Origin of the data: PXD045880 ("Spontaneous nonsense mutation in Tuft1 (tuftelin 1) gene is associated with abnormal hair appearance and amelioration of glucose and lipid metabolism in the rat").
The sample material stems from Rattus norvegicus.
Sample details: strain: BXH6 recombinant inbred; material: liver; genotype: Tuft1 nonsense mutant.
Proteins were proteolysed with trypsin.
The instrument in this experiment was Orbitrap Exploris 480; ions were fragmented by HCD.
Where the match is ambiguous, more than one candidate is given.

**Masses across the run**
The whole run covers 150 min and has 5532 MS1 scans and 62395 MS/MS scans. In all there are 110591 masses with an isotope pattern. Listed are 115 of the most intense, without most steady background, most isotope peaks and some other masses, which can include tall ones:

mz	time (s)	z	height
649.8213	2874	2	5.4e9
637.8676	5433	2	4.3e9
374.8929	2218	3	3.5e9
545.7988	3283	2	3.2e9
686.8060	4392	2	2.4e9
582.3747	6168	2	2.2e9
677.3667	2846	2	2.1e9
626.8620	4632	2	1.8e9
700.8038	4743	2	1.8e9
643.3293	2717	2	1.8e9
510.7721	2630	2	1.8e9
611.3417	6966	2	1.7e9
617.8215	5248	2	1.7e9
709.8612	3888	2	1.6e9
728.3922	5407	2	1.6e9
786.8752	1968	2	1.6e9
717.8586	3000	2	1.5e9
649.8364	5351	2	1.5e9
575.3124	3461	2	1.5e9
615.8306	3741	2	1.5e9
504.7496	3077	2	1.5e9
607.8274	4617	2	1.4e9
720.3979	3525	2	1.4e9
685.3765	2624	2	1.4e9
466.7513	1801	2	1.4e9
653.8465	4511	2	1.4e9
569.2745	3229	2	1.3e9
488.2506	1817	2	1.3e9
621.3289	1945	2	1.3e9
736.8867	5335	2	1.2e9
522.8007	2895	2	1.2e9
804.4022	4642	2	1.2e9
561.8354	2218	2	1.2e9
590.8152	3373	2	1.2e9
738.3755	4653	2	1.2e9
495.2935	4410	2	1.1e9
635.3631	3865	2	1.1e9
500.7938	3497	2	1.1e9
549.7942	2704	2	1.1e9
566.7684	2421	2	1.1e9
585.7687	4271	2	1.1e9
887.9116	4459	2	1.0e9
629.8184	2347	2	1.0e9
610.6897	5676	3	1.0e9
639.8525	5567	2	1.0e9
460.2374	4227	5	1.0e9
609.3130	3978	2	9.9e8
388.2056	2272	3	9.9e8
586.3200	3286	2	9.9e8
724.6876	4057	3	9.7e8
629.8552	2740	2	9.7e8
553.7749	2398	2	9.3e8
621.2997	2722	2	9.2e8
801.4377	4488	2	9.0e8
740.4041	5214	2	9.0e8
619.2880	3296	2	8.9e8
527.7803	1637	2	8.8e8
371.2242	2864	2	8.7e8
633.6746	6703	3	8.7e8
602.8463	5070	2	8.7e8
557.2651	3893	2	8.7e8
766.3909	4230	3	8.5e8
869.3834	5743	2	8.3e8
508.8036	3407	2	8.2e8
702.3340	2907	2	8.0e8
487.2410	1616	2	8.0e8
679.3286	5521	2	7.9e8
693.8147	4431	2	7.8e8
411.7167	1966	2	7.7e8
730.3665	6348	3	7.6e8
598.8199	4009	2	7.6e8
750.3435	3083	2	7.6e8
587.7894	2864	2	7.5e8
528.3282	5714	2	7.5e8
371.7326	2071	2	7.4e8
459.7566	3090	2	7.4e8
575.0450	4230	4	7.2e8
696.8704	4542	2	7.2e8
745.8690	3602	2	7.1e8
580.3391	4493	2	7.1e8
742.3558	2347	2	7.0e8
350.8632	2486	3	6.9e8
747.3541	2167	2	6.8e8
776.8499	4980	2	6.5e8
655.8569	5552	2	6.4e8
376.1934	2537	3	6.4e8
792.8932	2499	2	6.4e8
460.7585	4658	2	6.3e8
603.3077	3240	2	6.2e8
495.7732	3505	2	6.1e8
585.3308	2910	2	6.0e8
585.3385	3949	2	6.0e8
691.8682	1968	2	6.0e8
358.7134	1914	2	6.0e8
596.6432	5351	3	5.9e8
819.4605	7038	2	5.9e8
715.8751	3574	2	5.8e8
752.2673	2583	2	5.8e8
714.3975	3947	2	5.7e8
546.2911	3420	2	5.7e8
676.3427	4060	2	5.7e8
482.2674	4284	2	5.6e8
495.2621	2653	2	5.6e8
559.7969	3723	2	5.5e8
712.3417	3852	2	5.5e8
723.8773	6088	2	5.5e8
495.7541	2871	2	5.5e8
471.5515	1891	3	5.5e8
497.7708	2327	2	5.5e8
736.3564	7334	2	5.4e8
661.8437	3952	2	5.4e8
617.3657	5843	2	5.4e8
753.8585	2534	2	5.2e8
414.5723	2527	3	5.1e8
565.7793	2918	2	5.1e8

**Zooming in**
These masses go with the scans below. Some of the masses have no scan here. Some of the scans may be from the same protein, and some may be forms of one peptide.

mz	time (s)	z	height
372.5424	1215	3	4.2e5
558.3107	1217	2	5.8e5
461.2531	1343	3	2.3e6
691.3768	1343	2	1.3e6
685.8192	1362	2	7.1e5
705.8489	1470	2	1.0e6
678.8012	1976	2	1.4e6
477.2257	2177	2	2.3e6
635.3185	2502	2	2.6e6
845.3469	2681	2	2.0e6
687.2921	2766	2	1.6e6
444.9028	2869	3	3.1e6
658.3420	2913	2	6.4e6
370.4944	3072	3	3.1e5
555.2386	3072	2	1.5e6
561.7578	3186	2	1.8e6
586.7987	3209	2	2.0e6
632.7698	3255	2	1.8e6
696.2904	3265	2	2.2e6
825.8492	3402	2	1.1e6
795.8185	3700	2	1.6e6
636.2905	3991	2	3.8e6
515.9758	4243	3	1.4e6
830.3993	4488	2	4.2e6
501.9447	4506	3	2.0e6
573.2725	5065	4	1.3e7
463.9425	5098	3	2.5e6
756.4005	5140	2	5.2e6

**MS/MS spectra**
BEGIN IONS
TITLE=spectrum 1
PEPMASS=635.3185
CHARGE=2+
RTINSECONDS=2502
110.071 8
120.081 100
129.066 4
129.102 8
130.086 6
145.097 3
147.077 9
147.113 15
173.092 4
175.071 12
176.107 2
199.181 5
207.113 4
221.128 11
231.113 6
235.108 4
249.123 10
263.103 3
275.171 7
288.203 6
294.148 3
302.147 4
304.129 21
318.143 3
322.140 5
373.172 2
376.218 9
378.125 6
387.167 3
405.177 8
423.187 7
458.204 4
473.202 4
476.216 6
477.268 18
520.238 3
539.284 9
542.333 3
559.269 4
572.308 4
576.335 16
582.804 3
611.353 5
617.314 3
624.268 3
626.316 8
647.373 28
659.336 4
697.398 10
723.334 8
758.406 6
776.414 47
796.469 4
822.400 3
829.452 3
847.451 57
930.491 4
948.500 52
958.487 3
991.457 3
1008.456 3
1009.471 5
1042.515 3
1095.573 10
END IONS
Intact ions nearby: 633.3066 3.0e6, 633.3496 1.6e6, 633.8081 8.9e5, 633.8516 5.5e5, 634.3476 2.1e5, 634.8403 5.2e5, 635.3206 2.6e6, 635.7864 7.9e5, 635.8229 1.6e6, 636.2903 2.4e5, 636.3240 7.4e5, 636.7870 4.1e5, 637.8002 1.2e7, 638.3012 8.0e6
Ion assignments: 120.08 is Imm-F; 847.45 is y9; 948.50 is y10; 776.41 is y8; 647.37 is y7; 304.13 is b3-H2O; 477.27 is y5; 576.34 is y6; 147.11 is y1; 175.07 is b2; 221.13 is int. FT-CO; 249.12 is int. FT; 1095.57 is y11; 147.08 is a2; 376.22 is y4; 539.28 is y11-H2O²⁺; 129.10 is y1-H2O; 405.18 is b4-H2O; 626.32 is p-H2O²⁺; 423.19 is b4; 275.17 is y3; 130.09 is y1-NH3; 231.11 is int. FT-H2O; 476.22 is b5-H2O; 758.41 is y8-H2O; 322.14 is b3; 235.11 is int. SF; 930.49 is y10-H2O; 173.09 is int. TA; 207.11 is int. SF-CO; 129.07 is int. GA; 582.80 is y12-H2O²⁺; 294.15 is a3; 145.10 is int. TA-CO; 373.17 is int. TAEA
Peptide candidates:
1. SSFTAEAVTTGAK 99%
Protein: Titin (Ttn, A0A8I5ZUN3)

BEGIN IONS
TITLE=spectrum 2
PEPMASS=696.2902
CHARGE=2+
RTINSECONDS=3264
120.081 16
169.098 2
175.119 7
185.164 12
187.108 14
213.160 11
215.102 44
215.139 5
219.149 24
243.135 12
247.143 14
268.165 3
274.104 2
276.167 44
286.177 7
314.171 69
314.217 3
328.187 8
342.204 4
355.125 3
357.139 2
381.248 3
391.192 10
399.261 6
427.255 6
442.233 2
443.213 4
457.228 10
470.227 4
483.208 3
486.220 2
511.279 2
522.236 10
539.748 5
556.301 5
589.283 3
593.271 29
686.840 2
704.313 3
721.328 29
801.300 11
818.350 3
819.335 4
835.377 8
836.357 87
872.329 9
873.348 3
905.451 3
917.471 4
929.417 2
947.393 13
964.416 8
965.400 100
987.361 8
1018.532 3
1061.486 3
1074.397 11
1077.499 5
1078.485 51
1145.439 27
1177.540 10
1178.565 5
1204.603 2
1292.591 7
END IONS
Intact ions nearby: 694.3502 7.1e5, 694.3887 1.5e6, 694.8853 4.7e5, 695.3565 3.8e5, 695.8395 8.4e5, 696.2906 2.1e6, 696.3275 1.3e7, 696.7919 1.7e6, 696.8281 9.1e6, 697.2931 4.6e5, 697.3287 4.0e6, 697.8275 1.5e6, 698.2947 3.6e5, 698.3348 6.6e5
Ion assignments: 1145.44 is y10; 219.15 is a2; 120.08 is Imm-F; 247.14 is b2; 801.30 is y6; 1074.40 is y9; 872.33 is y7; 987.36 is y8; 175.12 is y1
Peptide candidates:
1. FVASDAGEYQC[+45.9877]R 99%
Protein: Titin (Ttn, A0A8I5ZUN3)
Likely interfering peptide: VDVLENQAMDTR (2+, m/z 695.83): 215.10 is b2; 276.17 is y2; 314.17 is b3; 391.19 is y3; 427.26 is b4; 522.24 is y4; 593.27 is y5; 721.33 is y6; 964.42 is y8; 1077.50 is y9

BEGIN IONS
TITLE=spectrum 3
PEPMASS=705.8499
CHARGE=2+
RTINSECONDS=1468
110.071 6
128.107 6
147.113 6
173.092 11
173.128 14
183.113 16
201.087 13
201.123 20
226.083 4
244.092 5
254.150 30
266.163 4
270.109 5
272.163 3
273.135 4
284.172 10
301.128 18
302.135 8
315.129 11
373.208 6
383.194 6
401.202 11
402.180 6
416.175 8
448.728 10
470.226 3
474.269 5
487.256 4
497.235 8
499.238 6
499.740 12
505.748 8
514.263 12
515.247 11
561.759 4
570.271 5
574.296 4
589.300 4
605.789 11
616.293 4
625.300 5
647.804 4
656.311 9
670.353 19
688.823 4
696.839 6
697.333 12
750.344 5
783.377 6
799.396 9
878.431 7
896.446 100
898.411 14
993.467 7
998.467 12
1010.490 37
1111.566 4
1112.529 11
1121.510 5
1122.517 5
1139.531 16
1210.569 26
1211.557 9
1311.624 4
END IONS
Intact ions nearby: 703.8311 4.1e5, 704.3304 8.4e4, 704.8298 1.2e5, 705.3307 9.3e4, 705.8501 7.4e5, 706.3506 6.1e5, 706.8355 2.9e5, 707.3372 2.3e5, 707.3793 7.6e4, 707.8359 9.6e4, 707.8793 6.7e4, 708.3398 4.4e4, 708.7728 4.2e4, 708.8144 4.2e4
Ion assignments: 896.45 is y8; 1010.49 is y9; 254.15 is b3-H2O; 1210.57 is y11; 201.12 is b2; 670.35 is y6; 183.11 is b2-H2O; 1139.53 is y10; 173.13 is a2; 201.09 is int. AE; 514.26 is y4; 697.33 is p-NH3²⁺; 998.47 is b10; 515.25 is b5; 605.79 is y11²⁺; 401.20 is b4; 315.13 is int. AEN; 173.09 is int. TA; 448.73 is y8²⁺; 284.17 is y2; 799.40 is y7; 656.31 is y12²⁺; 302.14 is int. TAE; 416.18 is int. TAEN; 497.24 is b5-H2O; 505.75 is y9²⁺; 878.43 is y8-H2O; 993.47 is y9-NH3; 383.19 is b4-H2O; 110.07 is Imm-H; 147.11 is y1; 696.84 is p-H2O²⁺; 373.21 is a4; 244.09 is int. EN; 570.27 is y10²⁺; 1122.52 is y10-NH3; 1121.51 is y10-H2O; 647.80 is y12-NH3²⁺; 266.16 is y2-H2O; 226.08 is int. EN-H2O; 561.76 is y10-NH3²⁺; 1311.62 is y12; 272.16 is b3
Peptide candidates:
1. VTAENPEGVTEHK 99%
Protein: Titin (Ttn, A0A8I5ZUN3)

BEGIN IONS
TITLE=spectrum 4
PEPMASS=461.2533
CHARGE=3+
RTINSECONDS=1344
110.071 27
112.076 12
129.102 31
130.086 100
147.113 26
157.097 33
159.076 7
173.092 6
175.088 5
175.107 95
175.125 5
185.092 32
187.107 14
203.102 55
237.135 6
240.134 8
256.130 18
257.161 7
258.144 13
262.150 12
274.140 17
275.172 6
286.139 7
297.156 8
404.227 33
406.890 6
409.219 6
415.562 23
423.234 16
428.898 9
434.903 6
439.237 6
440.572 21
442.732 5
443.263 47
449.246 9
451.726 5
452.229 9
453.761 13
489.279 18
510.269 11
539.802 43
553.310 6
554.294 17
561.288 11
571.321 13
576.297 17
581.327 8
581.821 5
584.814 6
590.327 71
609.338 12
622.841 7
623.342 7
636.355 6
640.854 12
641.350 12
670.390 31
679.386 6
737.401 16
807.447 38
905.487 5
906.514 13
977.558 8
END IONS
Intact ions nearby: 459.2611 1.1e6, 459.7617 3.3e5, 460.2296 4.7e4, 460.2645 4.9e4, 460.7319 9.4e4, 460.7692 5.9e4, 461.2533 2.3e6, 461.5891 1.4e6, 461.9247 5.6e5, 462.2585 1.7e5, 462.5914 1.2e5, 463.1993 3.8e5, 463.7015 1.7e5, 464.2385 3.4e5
Ion assignments: 130.09 is y1-NH3; 175.11 is a2; 590.33 is y11²⁺; 203.10 is b2; 443.26 is y4; 539.80 is y10²⁺; 807.45 is y7; 404.23 is y7²⁺; 185.09 is b2-H2O; 129.10 is y1-H2O; 670.39 is y6; 110.07 is Imm-H; 147.11 is y1; 256.13 is int. TTA-H2O; 489.28 is y9²⁺; 274.14 is int. TTA; 554.29 is b11²⁺; 906.51 is y8; 258.14 is y2-NH3; 571.32 is y5; 453.76 is y8²⁺; 641.35 is y12²⁺ 13C; 640.85 is y12²⁺; 297.16 is int. QPA; 977.56 is y9; 581.33 is y11-H2O²⁺; 286.14 is b3-H2O; 257.16 is y2-H2O; 173.09 is int. TA; 237.14 is int. VH; 275.17 is y2; 409.22 is int. TAVH; 581.82 is y11-NH3²⁺
Peptide candidates:
1. TTTTAVHVQPAQK 99%
Protein: Titin (Ttn, A0A8I5ZUN3)

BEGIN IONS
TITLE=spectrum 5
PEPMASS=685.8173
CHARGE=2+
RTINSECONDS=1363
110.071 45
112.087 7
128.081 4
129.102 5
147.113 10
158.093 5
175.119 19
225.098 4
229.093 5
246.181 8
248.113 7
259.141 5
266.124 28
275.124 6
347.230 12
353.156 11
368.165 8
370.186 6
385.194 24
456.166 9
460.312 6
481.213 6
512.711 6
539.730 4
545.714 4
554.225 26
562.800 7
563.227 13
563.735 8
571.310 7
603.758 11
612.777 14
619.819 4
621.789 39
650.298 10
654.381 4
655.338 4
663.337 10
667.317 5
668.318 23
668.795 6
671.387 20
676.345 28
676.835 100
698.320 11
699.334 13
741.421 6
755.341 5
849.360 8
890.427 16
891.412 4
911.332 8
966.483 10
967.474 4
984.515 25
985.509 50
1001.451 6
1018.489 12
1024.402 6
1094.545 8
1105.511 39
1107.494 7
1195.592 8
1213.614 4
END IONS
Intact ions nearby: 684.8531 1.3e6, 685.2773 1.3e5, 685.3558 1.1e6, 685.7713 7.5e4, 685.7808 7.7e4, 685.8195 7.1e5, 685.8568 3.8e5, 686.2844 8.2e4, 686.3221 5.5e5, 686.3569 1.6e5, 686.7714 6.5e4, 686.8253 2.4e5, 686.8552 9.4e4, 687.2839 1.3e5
Ion assignments: 110.07 is Imm-H; 621.79 is y11²⁺; 1105.51 is y10; 266.12 is b3; 554.23 is b11-H2O²⁺; 890.43 is y8; 612.78 is b12²⁺; 563.23 is b11²⁺; 1018.49 is y9; 347.23 is y3; 353.16 is b4; 603.76 is b12-H2O²⁺; 147.11 is y1; 650.30 is y12²⁺; 456.17 is b9²⁺; 246.18 is y2; 911.33 is b9; 248.11 is b3-H2O; 460.31 is y4; 1001.45 is y9-NH3; 741.42 is y7; 512.71 is b10²⁺; 481.21 is b5; 1024.40 is b10; 129.10 is y1-H2O; 654.38 is y6; 225.10 is int. HS
Peptide candidates:
1. AGHSQC[+45.9877]SGHLTVK 99%
Protein: Titin (Ttn, A0A8I5ZUN3)

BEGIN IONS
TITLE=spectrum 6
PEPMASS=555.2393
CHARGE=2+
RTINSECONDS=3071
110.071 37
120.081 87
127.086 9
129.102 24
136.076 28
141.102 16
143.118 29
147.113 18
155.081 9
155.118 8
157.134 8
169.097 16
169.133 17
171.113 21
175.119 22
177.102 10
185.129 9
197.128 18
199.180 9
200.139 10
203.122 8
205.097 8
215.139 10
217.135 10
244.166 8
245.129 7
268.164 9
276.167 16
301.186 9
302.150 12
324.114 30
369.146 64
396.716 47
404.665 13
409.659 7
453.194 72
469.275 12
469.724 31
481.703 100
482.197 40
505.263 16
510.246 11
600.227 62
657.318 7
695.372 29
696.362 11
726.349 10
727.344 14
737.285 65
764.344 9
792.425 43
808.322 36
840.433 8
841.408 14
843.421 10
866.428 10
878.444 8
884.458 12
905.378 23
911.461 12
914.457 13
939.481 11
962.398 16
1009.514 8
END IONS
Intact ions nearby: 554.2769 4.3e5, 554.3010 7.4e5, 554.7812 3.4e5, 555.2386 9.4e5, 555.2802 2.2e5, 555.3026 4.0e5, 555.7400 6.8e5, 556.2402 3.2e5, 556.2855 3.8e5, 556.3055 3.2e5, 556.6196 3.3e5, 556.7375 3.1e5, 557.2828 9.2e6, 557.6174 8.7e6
Ion assignments: 481.70 is y8²⁺; 120.08 is Imm-F; 453.19 is y7²⁺; 737.29 is y5; 369.15 is y5²⁺; 600.23 is y4; 110.07 is Imm-H; 808.32 is y6; 324.11 is y2; 905.38 is y7; 175.12 is y1; 169.10 is int. PA; 962.40 is y8; 141.10 is int. PA-CO; 404.67 is y6²⁺; 302.15 is b3; 510.25 is b5; 177.10 is a2; 155.08 is int. GP; 127.09 is int. GP-CO; 205.10 is b2; 657.32 is b6
Peptide candidates:
1. FGPAHFEC[+45.9877]R 99%
Protein: Titin (Ttn, A0A8I5ZUN3)

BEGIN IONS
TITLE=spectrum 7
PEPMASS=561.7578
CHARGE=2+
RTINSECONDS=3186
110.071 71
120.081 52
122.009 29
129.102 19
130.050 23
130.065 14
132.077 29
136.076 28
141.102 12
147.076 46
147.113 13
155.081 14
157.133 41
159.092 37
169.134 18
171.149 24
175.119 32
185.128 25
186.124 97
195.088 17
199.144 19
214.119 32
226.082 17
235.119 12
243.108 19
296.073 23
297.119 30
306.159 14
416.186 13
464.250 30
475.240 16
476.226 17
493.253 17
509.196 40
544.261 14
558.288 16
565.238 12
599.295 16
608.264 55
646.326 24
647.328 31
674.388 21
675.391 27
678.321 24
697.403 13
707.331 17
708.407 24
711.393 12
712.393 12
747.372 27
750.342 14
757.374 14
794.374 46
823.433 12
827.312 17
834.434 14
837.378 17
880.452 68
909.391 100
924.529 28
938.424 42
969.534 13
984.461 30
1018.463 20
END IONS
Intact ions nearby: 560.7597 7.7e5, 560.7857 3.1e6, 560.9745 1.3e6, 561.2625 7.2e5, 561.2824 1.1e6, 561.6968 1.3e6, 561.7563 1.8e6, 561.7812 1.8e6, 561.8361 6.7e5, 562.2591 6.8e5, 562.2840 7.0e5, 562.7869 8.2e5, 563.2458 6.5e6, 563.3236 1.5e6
Ion assignments: 909.39 is y9; 186.12 is a2; 608.26 is y6; 509.20 is y5; 214.12 is b2; 175.12 is y1; 707.33 is y7
Peptide candidates:
1. NVDSVVGGAC[+45.9877]R 99%
Protein: Titin (Ttn, A0A8I5ZUN3)

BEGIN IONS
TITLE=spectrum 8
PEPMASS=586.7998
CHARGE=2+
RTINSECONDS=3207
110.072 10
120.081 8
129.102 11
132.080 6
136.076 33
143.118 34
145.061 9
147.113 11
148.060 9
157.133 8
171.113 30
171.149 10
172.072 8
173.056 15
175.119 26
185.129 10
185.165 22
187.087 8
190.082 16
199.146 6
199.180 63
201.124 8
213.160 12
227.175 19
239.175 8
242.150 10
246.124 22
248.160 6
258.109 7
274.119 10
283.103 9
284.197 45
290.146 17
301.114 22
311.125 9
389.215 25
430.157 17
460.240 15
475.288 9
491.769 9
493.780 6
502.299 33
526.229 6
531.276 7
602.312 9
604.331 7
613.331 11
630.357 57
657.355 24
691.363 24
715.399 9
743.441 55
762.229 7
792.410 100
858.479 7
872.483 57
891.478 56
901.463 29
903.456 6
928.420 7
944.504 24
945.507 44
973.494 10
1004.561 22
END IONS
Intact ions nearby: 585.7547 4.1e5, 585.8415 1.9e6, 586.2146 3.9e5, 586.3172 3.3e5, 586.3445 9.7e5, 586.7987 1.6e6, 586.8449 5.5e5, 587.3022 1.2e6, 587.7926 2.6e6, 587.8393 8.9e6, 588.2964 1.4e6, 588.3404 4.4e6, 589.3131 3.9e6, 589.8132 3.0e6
Ion assignments: 630.36 is y5; 872.48 is y7; 743.44 is y6; 502.30 is y4; 175.12 is y1; 389.22 is y3; 301.11 is b3; 290.15 is y2; 430.16 is b4; 173.06 is b2; 613.33 is y5-NH3; 491.77 is y8-H2O²⁺; 283.10 is b3-H2O; 145.06 is a2
Peptide candidates:
1. DGQELQIVDR 99%
Protein: Titin (Ttn, A0A8I5ZUN3)

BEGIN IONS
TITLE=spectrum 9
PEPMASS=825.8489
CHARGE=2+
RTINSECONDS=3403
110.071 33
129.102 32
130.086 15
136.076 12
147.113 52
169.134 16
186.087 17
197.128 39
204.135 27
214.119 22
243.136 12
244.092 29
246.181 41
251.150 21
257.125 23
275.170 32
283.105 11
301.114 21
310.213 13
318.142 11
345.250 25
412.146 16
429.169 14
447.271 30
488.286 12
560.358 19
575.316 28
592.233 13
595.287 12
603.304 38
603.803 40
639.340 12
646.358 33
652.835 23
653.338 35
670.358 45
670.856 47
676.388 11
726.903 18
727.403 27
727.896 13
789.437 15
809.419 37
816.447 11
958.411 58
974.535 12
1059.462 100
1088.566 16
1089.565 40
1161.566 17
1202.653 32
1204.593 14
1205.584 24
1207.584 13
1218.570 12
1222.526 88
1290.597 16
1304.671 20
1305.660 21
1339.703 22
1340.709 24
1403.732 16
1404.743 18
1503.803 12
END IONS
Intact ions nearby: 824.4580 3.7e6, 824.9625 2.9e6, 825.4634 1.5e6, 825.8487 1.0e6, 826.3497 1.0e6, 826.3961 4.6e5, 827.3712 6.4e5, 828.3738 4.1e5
Ion assignments: 1059.46 is y10; 1222.53 is y11; 958.41 is y9; 147.11 is y1; 809.42 is y8; 646.36 is y7; 275.17 is y3; 129.10 is y1-H2O; 244.09 is b3; 575.32 is y6; 204.14 is y2; 257.13 is int. AGQ; 301.11 is b4; 412.15 is b5-NH3; 130.09 is y1-NH3; 429.17 is b5; 592.23 is b6; 136.08 is Imm-Y; 488.29 is y5; 283.11 is b4-H2O
Peptide candidates:
1. GDAGQYTC[+45.9877]YASNVAGK 99%
Protein: Titin (Ttn, A0A8I5ZUN3)

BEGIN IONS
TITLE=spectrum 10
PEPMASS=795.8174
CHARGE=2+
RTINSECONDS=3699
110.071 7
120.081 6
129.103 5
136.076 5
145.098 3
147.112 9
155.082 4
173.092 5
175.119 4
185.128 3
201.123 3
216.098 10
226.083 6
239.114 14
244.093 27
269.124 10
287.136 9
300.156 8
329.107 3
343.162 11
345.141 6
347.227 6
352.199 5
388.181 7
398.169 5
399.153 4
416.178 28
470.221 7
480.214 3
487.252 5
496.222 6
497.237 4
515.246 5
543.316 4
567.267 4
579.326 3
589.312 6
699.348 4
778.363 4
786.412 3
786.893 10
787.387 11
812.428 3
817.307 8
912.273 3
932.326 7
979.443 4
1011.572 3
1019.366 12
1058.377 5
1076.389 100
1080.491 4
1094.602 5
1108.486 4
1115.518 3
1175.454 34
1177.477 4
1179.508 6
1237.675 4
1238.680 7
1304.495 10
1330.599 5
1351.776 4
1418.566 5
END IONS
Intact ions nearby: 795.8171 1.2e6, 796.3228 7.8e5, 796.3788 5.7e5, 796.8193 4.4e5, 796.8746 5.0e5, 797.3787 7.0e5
Ion assignments: 1076.39 is y10; 1175.45 is y11; 416.18 is b4; 244.09 is int. NE; 1019.37 is y9; 343.16 is int. NEV; 1304.50 is y12; 269.12 is b3-H2O; 216.10 is int. TN; 147.11 is y1; 287.14 is b3; 817.31 is y7; 932.33 is y8; 388.18 is a4; 226.08 is int. NE-H2O; 345.14 is int. TNE; 347.23 is y3; 496.22 is y4; 1058.38 is y10-H2O; 173.09 is b2; 515.25 is b5; 487.25 is a5; 129.10 is y1-H2O; 398.17 is b4-H2O; 1418.57 is y13; 497.24 is b5-H2O; 399.15 is b4-NH3; 567.27 is y5; 155.08 is b2-H2O; 201.12 is int. TV; 145.10 is a2
Peptide candidates:
1. ATNEVGSDTC[+45.9877]AC[+45.9877]TVK 99%
Protein: Titin (Ttn, A0A8I5ZUN3)

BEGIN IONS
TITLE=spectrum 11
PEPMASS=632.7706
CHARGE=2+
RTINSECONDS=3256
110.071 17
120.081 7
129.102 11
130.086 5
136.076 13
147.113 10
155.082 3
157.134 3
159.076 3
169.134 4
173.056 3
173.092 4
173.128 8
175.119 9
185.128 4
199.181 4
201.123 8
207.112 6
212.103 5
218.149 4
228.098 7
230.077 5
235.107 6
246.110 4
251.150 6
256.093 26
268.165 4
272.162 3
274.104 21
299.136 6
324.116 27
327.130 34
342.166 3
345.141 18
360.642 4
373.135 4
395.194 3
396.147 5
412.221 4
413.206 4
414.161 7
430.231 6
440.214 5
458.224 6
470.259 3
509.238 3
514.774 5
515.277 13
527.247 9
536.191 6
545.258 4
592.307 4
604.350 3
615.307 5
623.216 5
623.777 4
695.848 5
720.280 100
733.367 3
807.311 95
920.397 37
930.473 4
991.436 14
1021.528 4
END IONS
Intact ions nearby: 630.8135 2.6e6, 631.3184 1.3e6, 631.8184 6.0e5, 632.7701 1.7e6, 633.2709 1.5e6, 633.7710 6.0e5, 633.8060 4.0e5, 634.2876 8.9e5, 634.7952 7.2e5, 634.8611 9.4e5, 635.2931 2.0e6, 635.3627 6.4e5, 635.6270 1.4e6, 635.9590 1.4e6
Ion assignments: 720.28 is y6; 807.31 is y7; 920.40 is y8; 327.13 is b4-H2O; 324.12 is y2; 256.09 is b3-H2O; 274.10 is b3; 345.14 is b4; 991.44 is y9; 175.12 is y1; 527.25 is b6-H2O; 201.12 is int. LS; 173.13 is int. LS-CO; 536.19 is y4; 430.23 is a5; 458.22 is b5; 440.21 is b5-H2O; 246.11 is a3; 360.64 is y6²⁺; 545.26 is b6; 173.09 is int. TA; 185.13 is int. AL; 155.08 is int. TA-H2O; 159.08 is int. GT; 272.16 is int. ALS; 157.13 is int. AL-CO; 173.06 is b2
Peptide candidates:
1. DGTALSPSPDC[+45.9877]R 99%
Protein: Titin (Ttn, A0A8I5ZUN3)

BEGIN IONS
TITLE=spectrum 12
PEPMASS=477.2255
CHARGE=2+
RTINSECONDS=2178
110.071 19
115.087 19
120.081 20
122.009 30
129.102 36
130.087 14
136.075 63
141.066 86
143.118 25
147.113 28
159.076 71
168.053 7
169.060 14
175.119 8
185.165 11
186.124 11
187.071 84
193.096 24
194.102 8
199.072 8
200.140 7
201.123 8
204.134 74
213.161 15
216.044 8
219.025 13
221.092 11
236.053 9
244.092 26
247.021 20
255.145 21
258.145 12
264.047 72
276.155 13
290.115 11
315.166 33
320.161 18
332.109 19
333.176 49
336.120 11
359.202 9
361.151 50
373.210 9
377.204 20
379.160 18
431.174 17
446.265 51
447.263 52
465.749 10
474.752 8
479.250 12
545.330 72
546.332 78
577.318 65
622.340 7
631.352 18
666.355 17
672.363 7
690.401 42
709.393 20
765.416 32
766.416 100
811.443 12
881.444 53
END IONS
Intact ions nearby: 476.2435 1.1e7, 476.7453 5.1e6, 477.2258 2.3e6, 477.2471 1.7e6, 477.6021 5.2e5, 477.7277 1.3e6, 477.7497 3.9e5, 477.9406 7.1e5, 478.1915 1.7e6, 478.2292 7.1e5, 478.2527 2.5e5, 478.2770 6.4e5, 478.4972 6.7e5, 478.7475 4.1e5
Ion assignments: 264.05 is b2; 577.32 is y5; 690.40 is y6; 129.10 is y1-H2O; 122.01 is a1; 147.11 is y1; 377.20 is y3; 247.02 is b2-NH3; 130.09 is y1-NH3; 276.16 is y2; 258.15 is y2-H2O; 236.05 is a2
Peptide candidates:
1. C[+45.9877]NIVTTEK 99%
Protein: Titin (Ttn, A0A8I5ZUN3)

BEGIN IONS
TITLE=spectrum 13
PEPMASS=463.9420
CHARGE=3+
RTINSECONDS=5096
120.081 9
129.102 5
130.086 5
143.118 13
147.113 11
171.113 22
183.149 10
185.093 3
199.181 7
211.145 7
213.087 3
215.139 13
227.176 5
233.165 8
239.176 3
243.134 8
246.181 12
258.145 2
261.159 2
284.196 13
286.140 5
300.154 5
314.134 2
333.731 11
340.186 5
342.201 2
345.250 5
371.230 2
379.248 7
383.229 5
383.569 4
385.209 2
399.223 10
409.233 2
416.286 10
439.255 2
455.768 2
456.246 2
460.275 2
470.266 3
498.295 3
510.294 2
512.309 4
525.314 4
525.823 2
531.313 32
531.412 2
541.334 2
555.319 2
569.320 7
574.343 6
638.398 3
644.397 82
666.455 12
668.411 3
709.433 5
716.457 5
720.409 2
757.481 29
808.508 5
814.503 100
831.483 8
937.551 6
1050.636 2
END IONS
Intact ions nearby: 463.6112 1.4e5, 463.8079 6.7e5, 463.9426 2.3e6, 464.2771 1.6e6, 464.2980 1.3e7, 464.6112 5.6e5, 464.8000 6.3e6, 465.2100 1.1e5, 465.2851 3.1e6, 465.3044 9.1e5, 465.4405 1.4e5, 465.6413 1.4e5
Ion assignments: 215.14 is a2; 147.11 is y1; 243.13 is b2; 937.55 is y9; 574.34 is y11²⁺; 129.10 is y1-H2O; 808.51 is y8; 130.09 is y1-NH3; 709.43 is y7; 340.19 is b3; 525.31 is y5; 638.40 is y6; 1050.64 is y10; 460.28 is y9-H2O²⁺; 525.82 is y10²⁺
Peptide candidates:
1. IEPLEVALGHLAK 90%
Protein: Titin (Ttn, A0A8I5ZUN3)

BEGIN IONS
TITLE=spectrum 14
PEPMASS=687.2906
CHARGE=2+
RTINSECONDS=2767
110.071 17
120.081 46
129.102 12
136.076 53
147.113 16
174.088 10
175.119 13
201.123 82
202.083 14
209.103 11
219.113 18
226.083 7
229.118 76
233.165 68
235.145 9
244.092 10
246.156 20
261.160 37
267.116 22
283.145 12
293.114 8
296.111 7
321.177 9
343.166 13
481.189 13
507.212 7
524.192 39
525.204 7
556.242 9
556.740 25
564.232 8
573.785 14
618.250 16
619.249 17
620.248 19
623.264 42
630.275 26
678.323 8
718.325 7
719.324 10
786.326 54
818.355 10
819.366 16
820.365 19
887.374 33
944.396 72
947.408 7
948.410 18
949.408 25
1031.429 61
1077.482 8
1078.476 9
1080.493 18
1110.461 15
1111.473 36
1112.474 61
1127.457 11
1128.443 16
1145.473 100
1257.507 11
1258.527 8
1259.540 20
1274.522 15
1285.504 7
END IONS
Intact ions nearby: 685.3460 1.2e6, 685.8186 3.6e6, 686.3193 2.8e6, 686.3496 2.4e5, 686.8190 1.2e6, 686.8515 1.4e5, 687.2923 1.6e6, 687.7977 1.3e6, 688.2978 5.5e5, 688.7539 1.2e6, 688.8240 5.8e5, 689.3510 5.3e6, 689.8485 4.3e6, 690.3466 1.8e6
Ion assignments: 1145.47 is y10; 201.12 is a2; 229.12 is b2; 944.40 is y8; 1031.43 is y9; 786.33 is y6; 136.08 is Imm-Y; 623.26 is y5; 524.19 is y4; 887.37 is y7; 246.16 is y2; 1128.44 is b10; 1274.52 is y11; 202.08 is int. NS; 175.12 is y1; 1127.46 is y10-H2O; 244.09 is int. EN; 174.09 is int. NS-CO; 564.23 is y10-H2O²⁺; 507.21 is y9-H2O²⁺; 226.08 is int. EN-H2O
Peptide candidates:
1. VENSGTYVC[+45.9877]EAR 90%
Protein: Titin (Ttn, A0A8I5ZUN3)

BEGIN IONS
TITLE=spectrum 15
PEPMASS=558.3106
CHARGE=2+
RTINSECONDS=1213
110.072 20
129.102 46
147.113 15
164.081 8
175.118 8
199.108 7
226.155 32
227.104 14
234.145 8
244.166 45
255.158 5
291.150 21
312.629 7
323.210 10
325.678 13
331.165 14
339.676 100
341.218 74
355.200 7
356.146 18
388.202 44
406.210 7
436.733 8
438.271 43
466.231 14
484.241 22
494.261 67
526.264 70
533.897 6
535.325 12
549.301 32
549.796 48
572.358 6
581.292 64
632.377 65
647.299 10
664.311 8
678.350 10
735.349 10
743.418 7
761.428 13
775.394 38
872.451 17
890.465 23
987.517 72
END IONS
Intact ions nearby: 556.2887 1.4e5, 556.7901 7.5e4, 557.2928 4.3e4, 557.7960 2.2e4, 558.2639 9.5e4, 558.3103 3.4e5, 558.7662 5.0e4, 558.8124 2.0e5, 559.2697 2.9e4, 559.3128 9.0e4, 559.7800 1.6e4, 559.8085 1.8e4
Ion assignments: 339.68 is b6²⁺; 341.22 is y3; 987.52 is y9; 494.26 is y9²⁺; 632.38 is y6; 581.29 is b5; 549.80 is p-NH3²⁺; 129.10 is y1-H2O; 244.17 is y2; 388.20 is b7²⁺; 438.27 is y4; 775.39 is b7; 226.16 is b2; 549.30 is p-H2O²⁺; 890.47 is y8; 484.24 is b4; 291.15 is b5²⁺; 356.15 is int. PEE; 872.45 is b8; 147.11 is y1; 331.17 is b6-NH3²⁺; 466.23 is b4-H2O; 227.10 is int. PE; 761.43 is y7; 535.33 is y5; 678.35 is b6; 323.21 is y3-H2O; 436.73 is b8²⁺; 743.42 is y7-H2O; 199.11 is int. PE-CO; 355.20 is b3
Peptide candidates:
1. KPEEPPPPPK 99%
Protein: a variant or close relative of Titin (Ttn, A0A8I5ZUN3)

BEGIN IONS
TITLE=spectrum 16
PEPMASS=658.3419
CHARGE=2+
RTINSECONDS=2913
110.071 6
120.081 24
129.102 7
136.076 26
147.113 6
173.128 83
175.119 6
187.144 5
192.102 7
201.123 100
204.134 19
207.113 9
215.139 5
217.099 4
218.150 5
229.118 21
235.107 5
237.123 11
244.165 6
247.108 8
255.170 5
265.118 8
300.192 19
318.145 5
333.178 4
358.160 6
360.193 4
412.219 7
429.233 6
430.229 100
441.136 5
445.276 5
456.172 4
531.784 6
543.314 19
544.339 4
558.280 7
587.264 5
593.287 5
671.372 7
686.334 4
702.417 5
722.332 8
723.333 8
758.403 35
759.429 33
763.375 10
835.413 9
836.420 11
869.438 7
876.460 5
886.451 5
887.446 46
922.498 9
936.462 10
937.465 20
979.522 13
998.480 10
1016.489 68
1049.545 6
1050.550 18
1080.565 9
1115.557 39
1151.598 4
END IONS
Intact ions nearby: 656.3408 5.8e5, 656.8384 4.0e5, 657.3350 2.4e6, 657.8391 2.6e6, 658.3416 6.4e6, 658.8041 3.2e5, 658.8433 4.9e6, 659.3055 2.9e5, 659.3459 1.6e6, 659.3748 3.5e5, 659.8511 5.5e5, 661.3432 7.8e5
Ion assignments: 430.23 is y4; 201.12 is b2; 173.13 is a2; 1016.49 is y9; 887.45 is y8; 1115.56 is y10; 758.40 is y7; 229.12 is int. VE; 543.31 is y5; 300.19 is b3; 204.13 is y2; 998.48 is y9-H2O; 412.22 is y4-H2O; 671.37 is y6; 558.28 is b5; 129.10 is y1-H2O; 358.16 is int. VEE; 147.11 is y1; 429.23 is b4; 886.45 is b8; 333.18 is y3
Peptide candidates:
1. SLVEESQLPEGK 99%
Protein: Titin (Ttn, A0A8I5ZUN3)

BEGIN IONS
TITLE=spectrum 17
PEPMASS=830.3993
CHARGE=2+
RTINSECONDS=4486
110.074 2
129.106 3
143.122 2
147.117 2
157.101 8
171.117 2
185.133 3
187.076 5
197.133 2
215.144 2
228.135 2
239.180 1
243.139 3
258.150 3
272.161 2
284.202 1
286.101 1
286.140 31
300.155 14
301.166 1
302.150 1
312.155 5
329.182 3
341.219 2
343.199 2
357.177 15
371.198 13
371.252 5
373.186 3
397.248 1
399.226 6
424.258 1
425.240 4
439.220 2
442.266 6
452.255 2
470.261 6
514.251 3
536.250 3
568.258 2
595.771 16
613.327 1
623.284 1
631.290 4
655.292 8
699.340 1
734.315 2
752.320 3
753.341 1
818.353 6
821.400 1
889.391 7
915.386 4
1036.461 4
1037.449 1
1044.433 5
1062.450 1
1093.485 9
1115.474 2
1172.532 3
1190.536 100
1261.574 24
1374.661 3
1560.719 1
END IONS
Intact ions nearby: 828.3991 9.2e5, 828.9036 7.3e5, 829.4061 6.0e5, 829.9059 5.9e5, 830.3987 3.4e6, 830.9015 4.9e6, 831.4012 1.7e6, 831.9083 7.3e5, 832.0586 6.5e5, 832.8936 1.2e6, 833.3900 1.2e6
Ion assignments: 1190.54 is y10; 286.14 is b3; 1261.57 is y11; 595.77 is y10²⁺; 300.16 is int. GEI; 1093.49 is y9; 655.29 is y5; 889.39 is y7; 399.23 is b4; 818.35 is y6; 470.26 is b5; 442.27 is a5; 631.29 is y11²⁺; 1036.46 is y8; 1172.53 is y10-H2O; 1374.66 is y12; 536.25 is int. PGFAY; 373.19 is int. APGF; 439.22 is y3; 568.26 is y4; 452.26 is b5-H2O; 302.15 is int. PGF; 623.28 is int. PGFAYS; 1560.72 is y14; 821.40 is p-H2O²⁺
Peptide candidates:
1. VGEIAPGFAYSEYEK 99%
Protein: Titin (Ttn, A0A8I5ZUN3)

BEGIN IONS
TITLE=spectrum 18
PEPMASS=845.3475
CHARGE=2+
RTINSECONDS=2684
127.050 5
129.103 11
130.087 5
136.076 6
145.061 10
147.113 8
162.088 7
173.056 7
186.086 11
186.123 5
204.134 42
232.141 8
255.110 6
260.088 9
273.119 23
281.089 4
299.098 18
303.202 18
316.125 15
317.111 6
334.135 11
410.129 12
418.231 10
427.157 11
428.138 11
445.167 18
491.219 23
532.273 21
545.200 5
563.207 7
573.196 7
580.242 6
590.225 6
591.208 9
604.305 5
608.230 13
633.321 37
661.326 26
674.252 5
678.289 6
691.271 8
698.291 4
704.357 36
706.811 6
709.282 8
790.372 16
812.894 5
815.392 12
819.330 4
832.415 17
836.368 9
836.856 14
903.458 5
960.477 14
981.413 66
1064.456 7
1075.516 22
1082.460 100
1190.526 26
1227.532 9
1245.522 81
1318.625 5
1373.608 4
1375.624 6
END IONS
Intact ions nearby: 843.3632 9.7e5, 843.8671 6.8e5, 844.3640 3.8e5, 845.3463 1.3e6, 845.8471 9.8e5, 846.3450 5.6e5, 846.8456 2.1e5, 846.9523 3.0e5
Ion assignments: 1082.46 is y10; 1245.52 is y11; 981.41 is y9; 204.13 is y2; 633.32 is y6; 704.36 is y7; 273.12 is int. SGQ; 532.27 is y5; 299.10 is b4-H2O; 445.17 is b5; 303.20 is y3; 832.42 is y8; 608.23 is b6; 815.39 is y8-NH3; 129.10 is y1-H2O; 428.14 is b5-NH3; 427.16 is b5-H2O; 186.09 is int. GQ; 418.23 is y4; 145.06 is a2; 591.21 is b6-NH3; 260.09 is b3; 709.28 is b7; 691.27 is b7-H2O; 147.11 is y1; 173.06 is b2; 1064.46 is y10-H2O; 590.23 is b6-H2O; 317.11 is b4; 255.11 is int. SGQ-H2O; 678.29 is y12-H2O²⁺; 136.08 is Imm-Y; 130.09 is y1-NH3; 186.12 is y2-H2O
Peptide candidates:
1. GDSGQYTC[+45.9877]QATNDVGK 99%
Protein: Titin (Ttn, A0A8I5ZUN3)

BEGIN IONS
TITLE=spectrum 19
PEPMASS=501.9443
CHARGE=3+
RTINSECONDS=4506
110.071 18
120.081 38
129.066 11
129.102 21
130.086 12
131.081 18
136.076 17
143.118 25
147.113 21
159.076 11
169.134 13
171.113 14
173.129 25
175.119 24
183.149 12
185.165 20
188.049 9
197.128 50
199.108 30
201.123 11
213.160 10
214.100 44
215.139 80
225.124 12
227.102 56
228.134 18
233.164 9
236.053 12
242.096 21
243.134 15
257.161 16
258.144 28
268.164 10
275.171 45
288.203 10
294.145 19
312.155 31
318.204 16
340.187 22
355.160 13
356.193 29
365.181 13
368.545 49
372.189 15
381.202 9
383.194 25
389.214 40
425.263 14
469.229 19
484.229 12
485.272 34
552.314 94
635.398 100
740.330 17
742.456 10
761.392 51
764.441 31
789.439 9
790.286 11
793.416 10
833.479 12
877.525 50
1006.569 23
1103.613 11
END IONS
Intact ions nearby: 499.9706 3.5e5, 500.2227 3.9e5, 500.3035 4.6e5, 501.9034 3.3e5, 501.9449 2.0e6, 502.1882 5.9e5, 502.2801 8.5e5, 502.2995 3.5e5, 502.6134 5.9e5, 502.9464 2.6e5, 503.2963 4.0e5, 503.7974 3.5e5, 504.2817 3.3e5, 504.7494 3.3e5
Ion assignments: 635.40 is y5; 552.31 is y9²⁺; 215.14 is a2; 877.53 is y7; 312.16 is b3-H2O; 764.44 is y6; 383.19 is b4-H2O; 175.12 is y1; 1006.57 is y8; 340.19 is int. PEL; 469.23 is int. PELE; 110.07 is Imm-H; 318.20 is y5²⁺; 243.13 is b2; 425.26 is y3; 225.12 is b2-H2O; 1103.61 is y9; 288.20 is y2
Peptide candidates:
1. EISAPELEPLHLR 99%
Protein: Titin (Ttn, A0A8I5ZUN3)

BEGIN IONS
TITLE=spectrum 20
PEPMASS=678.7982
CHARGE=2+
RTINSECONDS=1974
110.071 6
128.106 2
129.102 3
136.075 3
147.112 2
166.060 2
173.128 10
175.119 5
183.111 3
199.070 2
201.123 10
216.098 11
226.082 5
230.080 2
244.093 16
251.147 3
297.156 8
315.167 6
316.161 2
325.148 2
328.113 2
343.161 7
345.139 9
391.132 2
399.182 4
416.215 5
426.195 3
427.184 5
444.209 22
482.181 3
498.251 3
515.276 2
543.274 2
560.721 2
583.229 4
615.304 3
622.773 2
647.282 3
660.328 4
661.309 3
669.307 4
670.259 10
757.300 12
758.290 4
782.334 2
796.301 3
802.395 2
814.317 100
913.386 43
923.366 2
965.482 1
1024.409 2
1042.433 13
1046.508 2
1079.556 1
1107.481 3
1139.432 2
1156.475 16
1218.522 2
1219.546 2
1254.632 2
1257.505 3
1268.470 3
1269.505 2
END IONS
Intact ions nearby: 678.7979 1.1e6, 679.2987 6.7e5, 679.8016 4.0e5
Ion assignments: 814.32 is y8; 913.39 is y9; 444.21 is b4; 244.09 is int. NE; 1156.48 is y11; 1042.43 is y10; 757.30 is y7; 216.10 is int. TN; 173.13 is a2; 670.26 is y6; 201.12 is b2; 345.14 is int. TNE; 297.16 is b3-H2O; 343.16 is int. NEV; 315.17 is b3; 427.18 is b4-NH3; 175.12 is y1; 226.08 is int. NE-H2O; 416.22 is a4; 583.23 is y5; 1257.51 is y12; 482.18 is y4; 426.20 is b4-H2O; 183.11 is b2-H2O; 796.30 is y8-H2O; 1024.41 is b10; 325.15 is int. NEV-H2O; 543.27 is b5; 1139.43 is y11-NH3; 316.16 is y3-NH3
Peptide candidates:
1. VTNEVGSSTC[+45.9877]SAR 99%
Protein: Titin (Ttn, A0A8I5ZUN3)

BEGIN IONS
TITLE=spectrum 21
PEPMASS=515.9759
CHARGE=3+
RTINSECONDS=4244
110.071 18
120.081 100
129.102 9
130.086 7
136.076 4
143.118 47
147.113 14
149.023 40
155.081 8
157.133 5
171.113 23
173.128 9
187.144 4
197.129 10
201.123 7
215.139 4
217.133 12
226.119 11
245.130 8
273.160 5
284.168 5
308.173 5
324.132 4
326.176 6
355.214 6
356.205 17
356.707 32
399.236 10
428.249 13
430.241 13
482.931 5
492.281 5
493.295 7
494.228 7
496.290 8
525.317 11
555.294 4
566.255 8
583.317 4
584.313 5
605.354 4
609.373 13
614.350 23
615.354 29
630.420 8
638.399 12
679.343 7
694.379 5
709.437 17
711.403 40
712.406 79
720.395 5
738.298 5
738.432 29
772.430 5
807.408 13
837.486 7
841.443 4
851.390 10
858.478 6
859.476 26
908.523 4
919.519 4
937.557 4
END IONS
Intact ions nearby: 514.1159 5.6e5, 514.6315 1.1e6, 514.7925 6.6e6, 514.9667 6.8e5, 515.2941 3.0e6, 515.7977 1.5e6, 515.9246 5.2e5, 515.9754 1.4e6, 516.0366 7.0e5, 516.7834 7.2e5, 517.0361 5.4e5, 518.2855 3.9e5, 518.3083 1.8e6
Compared with scan 13, this peptide measures about 156.10 Da heavier. The peaks in common include scan 13's y1, y5, y6, y7 and y9. Shifted by that mass: scan 13's b2 to 399.24 (b3 here), b3 to 496.29 (b4 here).
Ion assignments: 110.07 is Imm-H; 709.44 is y7; 147.11 is y1; 609.37 is b5; 638.40 is y6; 525.32 is y5; 399.24 is b3; 129.10 is y1-H2O; 496.29 is b4; 837.49 is b7; 130.09 is y1-NH3; 201.12 is y2-NH3; 908.52 is b8; 937.56 is y9
Peptide candidates:
1. RIEPLEVALGHLAK 99%
Protein: Titin (Ttn, A0A8I5ZUN3)

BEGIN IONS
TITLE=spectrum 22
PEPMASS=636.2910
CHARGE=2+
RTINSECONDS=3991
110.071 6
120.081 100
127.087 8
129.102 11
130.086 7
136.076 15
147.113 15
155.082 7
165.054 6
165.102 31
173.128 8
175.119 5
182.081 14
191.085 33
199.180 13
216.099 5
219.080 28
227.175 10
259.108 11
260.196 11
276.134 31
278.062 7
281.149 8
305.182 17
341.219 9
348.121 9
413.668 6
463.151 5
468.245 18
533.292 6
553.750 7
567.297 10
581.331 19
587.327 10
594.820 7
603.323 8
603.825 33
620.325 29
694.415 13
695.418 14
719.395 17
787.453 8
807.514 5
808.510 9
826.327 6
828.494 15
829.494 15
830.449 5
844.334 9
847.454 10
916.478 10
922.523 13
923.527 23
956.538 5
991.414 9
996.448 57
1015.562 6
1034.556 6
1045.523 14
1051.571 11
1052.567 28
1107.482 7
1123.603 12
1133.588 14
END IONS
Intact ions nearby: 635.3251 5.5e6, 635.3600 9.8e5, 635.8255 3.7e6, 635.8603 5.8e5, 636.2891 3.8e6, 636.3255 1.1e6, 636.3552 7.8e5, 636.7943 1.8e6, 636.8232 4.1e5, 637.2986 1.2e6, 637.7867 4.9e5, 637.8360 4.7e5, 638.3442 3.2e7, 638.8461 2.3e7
Ion assignments: 120.08 is Imm-F; 996.45 is y9; 276.13 is b2; 620.33 is y6; 719.40 is y7; 147.11 is y1; 260.20 is y2; 129.10 is y1-H2O; 259.11 is b2-NH3; 847.45 is y8; 1107.48 is y10-NH3; 130.09 is y1-NH3; 553.75 is y10-H2O²⁺; 533.29 is y5
Peptide candidates:
1. FQC[+45.9877]QVSGTDLK 99%
Protein: Titin (Ttn, A0A8I5ZUN3)

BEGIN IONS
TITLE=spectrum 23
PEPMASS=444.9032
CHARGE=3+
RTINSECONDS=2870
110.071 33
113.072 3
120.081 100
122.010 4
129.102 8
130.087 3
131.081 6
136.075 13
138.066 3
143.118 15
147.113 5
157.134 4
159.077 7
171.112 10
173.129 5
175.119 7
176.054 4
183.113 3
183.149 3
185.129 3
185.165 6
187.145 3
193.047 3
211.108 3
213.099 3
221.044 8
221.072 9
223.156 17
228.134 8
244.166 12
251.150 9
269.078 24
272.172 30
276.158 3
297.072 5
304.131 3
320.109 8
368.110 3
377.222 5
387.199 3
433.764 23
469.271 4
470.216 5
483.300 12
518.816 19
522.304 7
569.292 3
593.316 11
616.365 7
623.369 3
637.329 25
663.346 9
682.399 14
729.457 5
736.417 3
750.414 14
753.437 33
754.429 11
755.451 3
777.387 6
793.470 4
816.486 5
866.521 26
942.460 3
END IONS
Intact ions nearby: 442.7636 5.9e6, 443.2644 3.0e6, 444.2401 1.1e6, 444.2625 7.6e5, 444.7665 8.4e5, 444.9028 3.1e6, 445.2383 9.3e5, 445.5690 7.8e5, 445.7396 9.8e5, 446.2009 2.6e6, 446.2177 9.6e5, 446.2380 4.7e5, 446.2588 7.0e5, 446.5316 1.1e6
Ion assignments: 120.08 is Imm-F; 753.44 is y7; 866.52 is y8; 269.08 is a2; 433.76 is y8²⁺; 518.82 is y10²⁺; 143.12 is int. AV-CO; 682.40 is y6; 244.17 is y2; 483.30 is y9²⁺; 593.32 is y11²⁺; 171.11 is int. AV; 129.10 is y1-H2O; 320.11 is int. C[+45.9877]AV; 297.07 is b2; 147.11 is y1; 377.22 is y7²⁺; 157.13 is int. IA-CO; 368.11 is b3; 736.42 is y7-NH3; 130.09 is y1-NH3; 185.13 is int. IA
Peptide candidates:
1. FC[+45.9877]AVIAGRPQPK 99%
Protein: Titin (Ttn, A0A8I5ZUN3)

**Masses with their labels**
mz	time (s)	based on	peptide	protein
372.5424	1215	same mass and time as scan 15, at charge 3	KPEEPPPPPK	a variant or close relative of Ttn
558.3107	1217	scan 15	KPEEPPPPPK	a variant or close relative of Ttn
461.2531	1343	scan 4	TTTTAVHVQPAQK	Ttn
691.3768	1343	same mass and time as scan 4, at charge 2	TTTTAVHVQPAQK	Ttn
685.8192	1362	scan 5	AGHSQC[+45.9877]SGHLTVK	Ttn
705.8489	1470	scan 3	VTAENPEGVTEHK	Ttn
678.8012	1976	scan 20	VTNEVGSSTC[+45.9877]SAR	Ttn
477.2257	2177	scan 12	C[+45.9877]NIVTTEK	Ttn
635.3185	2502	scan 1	SSFTAEAVTTGAK	Ttn
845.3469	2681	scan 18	GDSGQYTC[+45.9877]QATNDVGK	Ttn
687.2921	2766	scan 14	VENSGTYVC[+45.9877]EAR	Ttn
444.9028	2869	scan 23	FC[+45.9877]AVIAGRPQPK	Ttn
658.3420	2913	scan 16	SLVEESQLPEGK	Ttn
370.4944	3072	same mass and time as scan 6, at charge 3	FGPAHFEC[+45.9877]R	Ttn
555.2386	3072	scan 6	FGPAHFEC[+45.9877]R	Ttn
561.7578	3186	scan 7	NVDSVVGGAC[+45.9877]R	Ttn
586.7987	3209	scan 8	DGQELQIVDR	Ttn
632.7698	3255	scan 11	DGTALSPSPDC[+45.9877]R	Ttn
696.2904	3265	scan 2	FVASDAGEYQC[+45.9877]R	Ttn
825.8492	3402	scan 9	GDAGQYTC[+45.9877]YASNVAGK	Ttn
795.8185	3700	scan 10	ATNEVGSDTC[+45.9877]AC[+45.9877]TVK	Ttn
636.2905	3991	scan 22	FQC[+45.9877]QVSGTDLK	Ttn
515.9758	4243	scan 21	RIEPLEVALGHLAK	Ttn
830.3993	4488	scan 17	VGEIAPGFAYSEYEK	Ttn
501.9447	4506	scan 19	EISAPELEPLHLR	Ttn
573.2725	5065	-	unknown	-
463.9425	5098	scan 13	IEPLEVALGHLAK	Ttn
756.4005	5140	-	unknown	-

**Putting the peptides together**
- Scans 1, 2, 3, 4, 5, 6, 7, 8, 9, 10, 11, 12, 13, 14, 15, 16, 17, 18, 19, 20, 21, 22 and 23: 23 peptides of Titin (Ttn, A0A8I5ZUN3) or of its close relatives.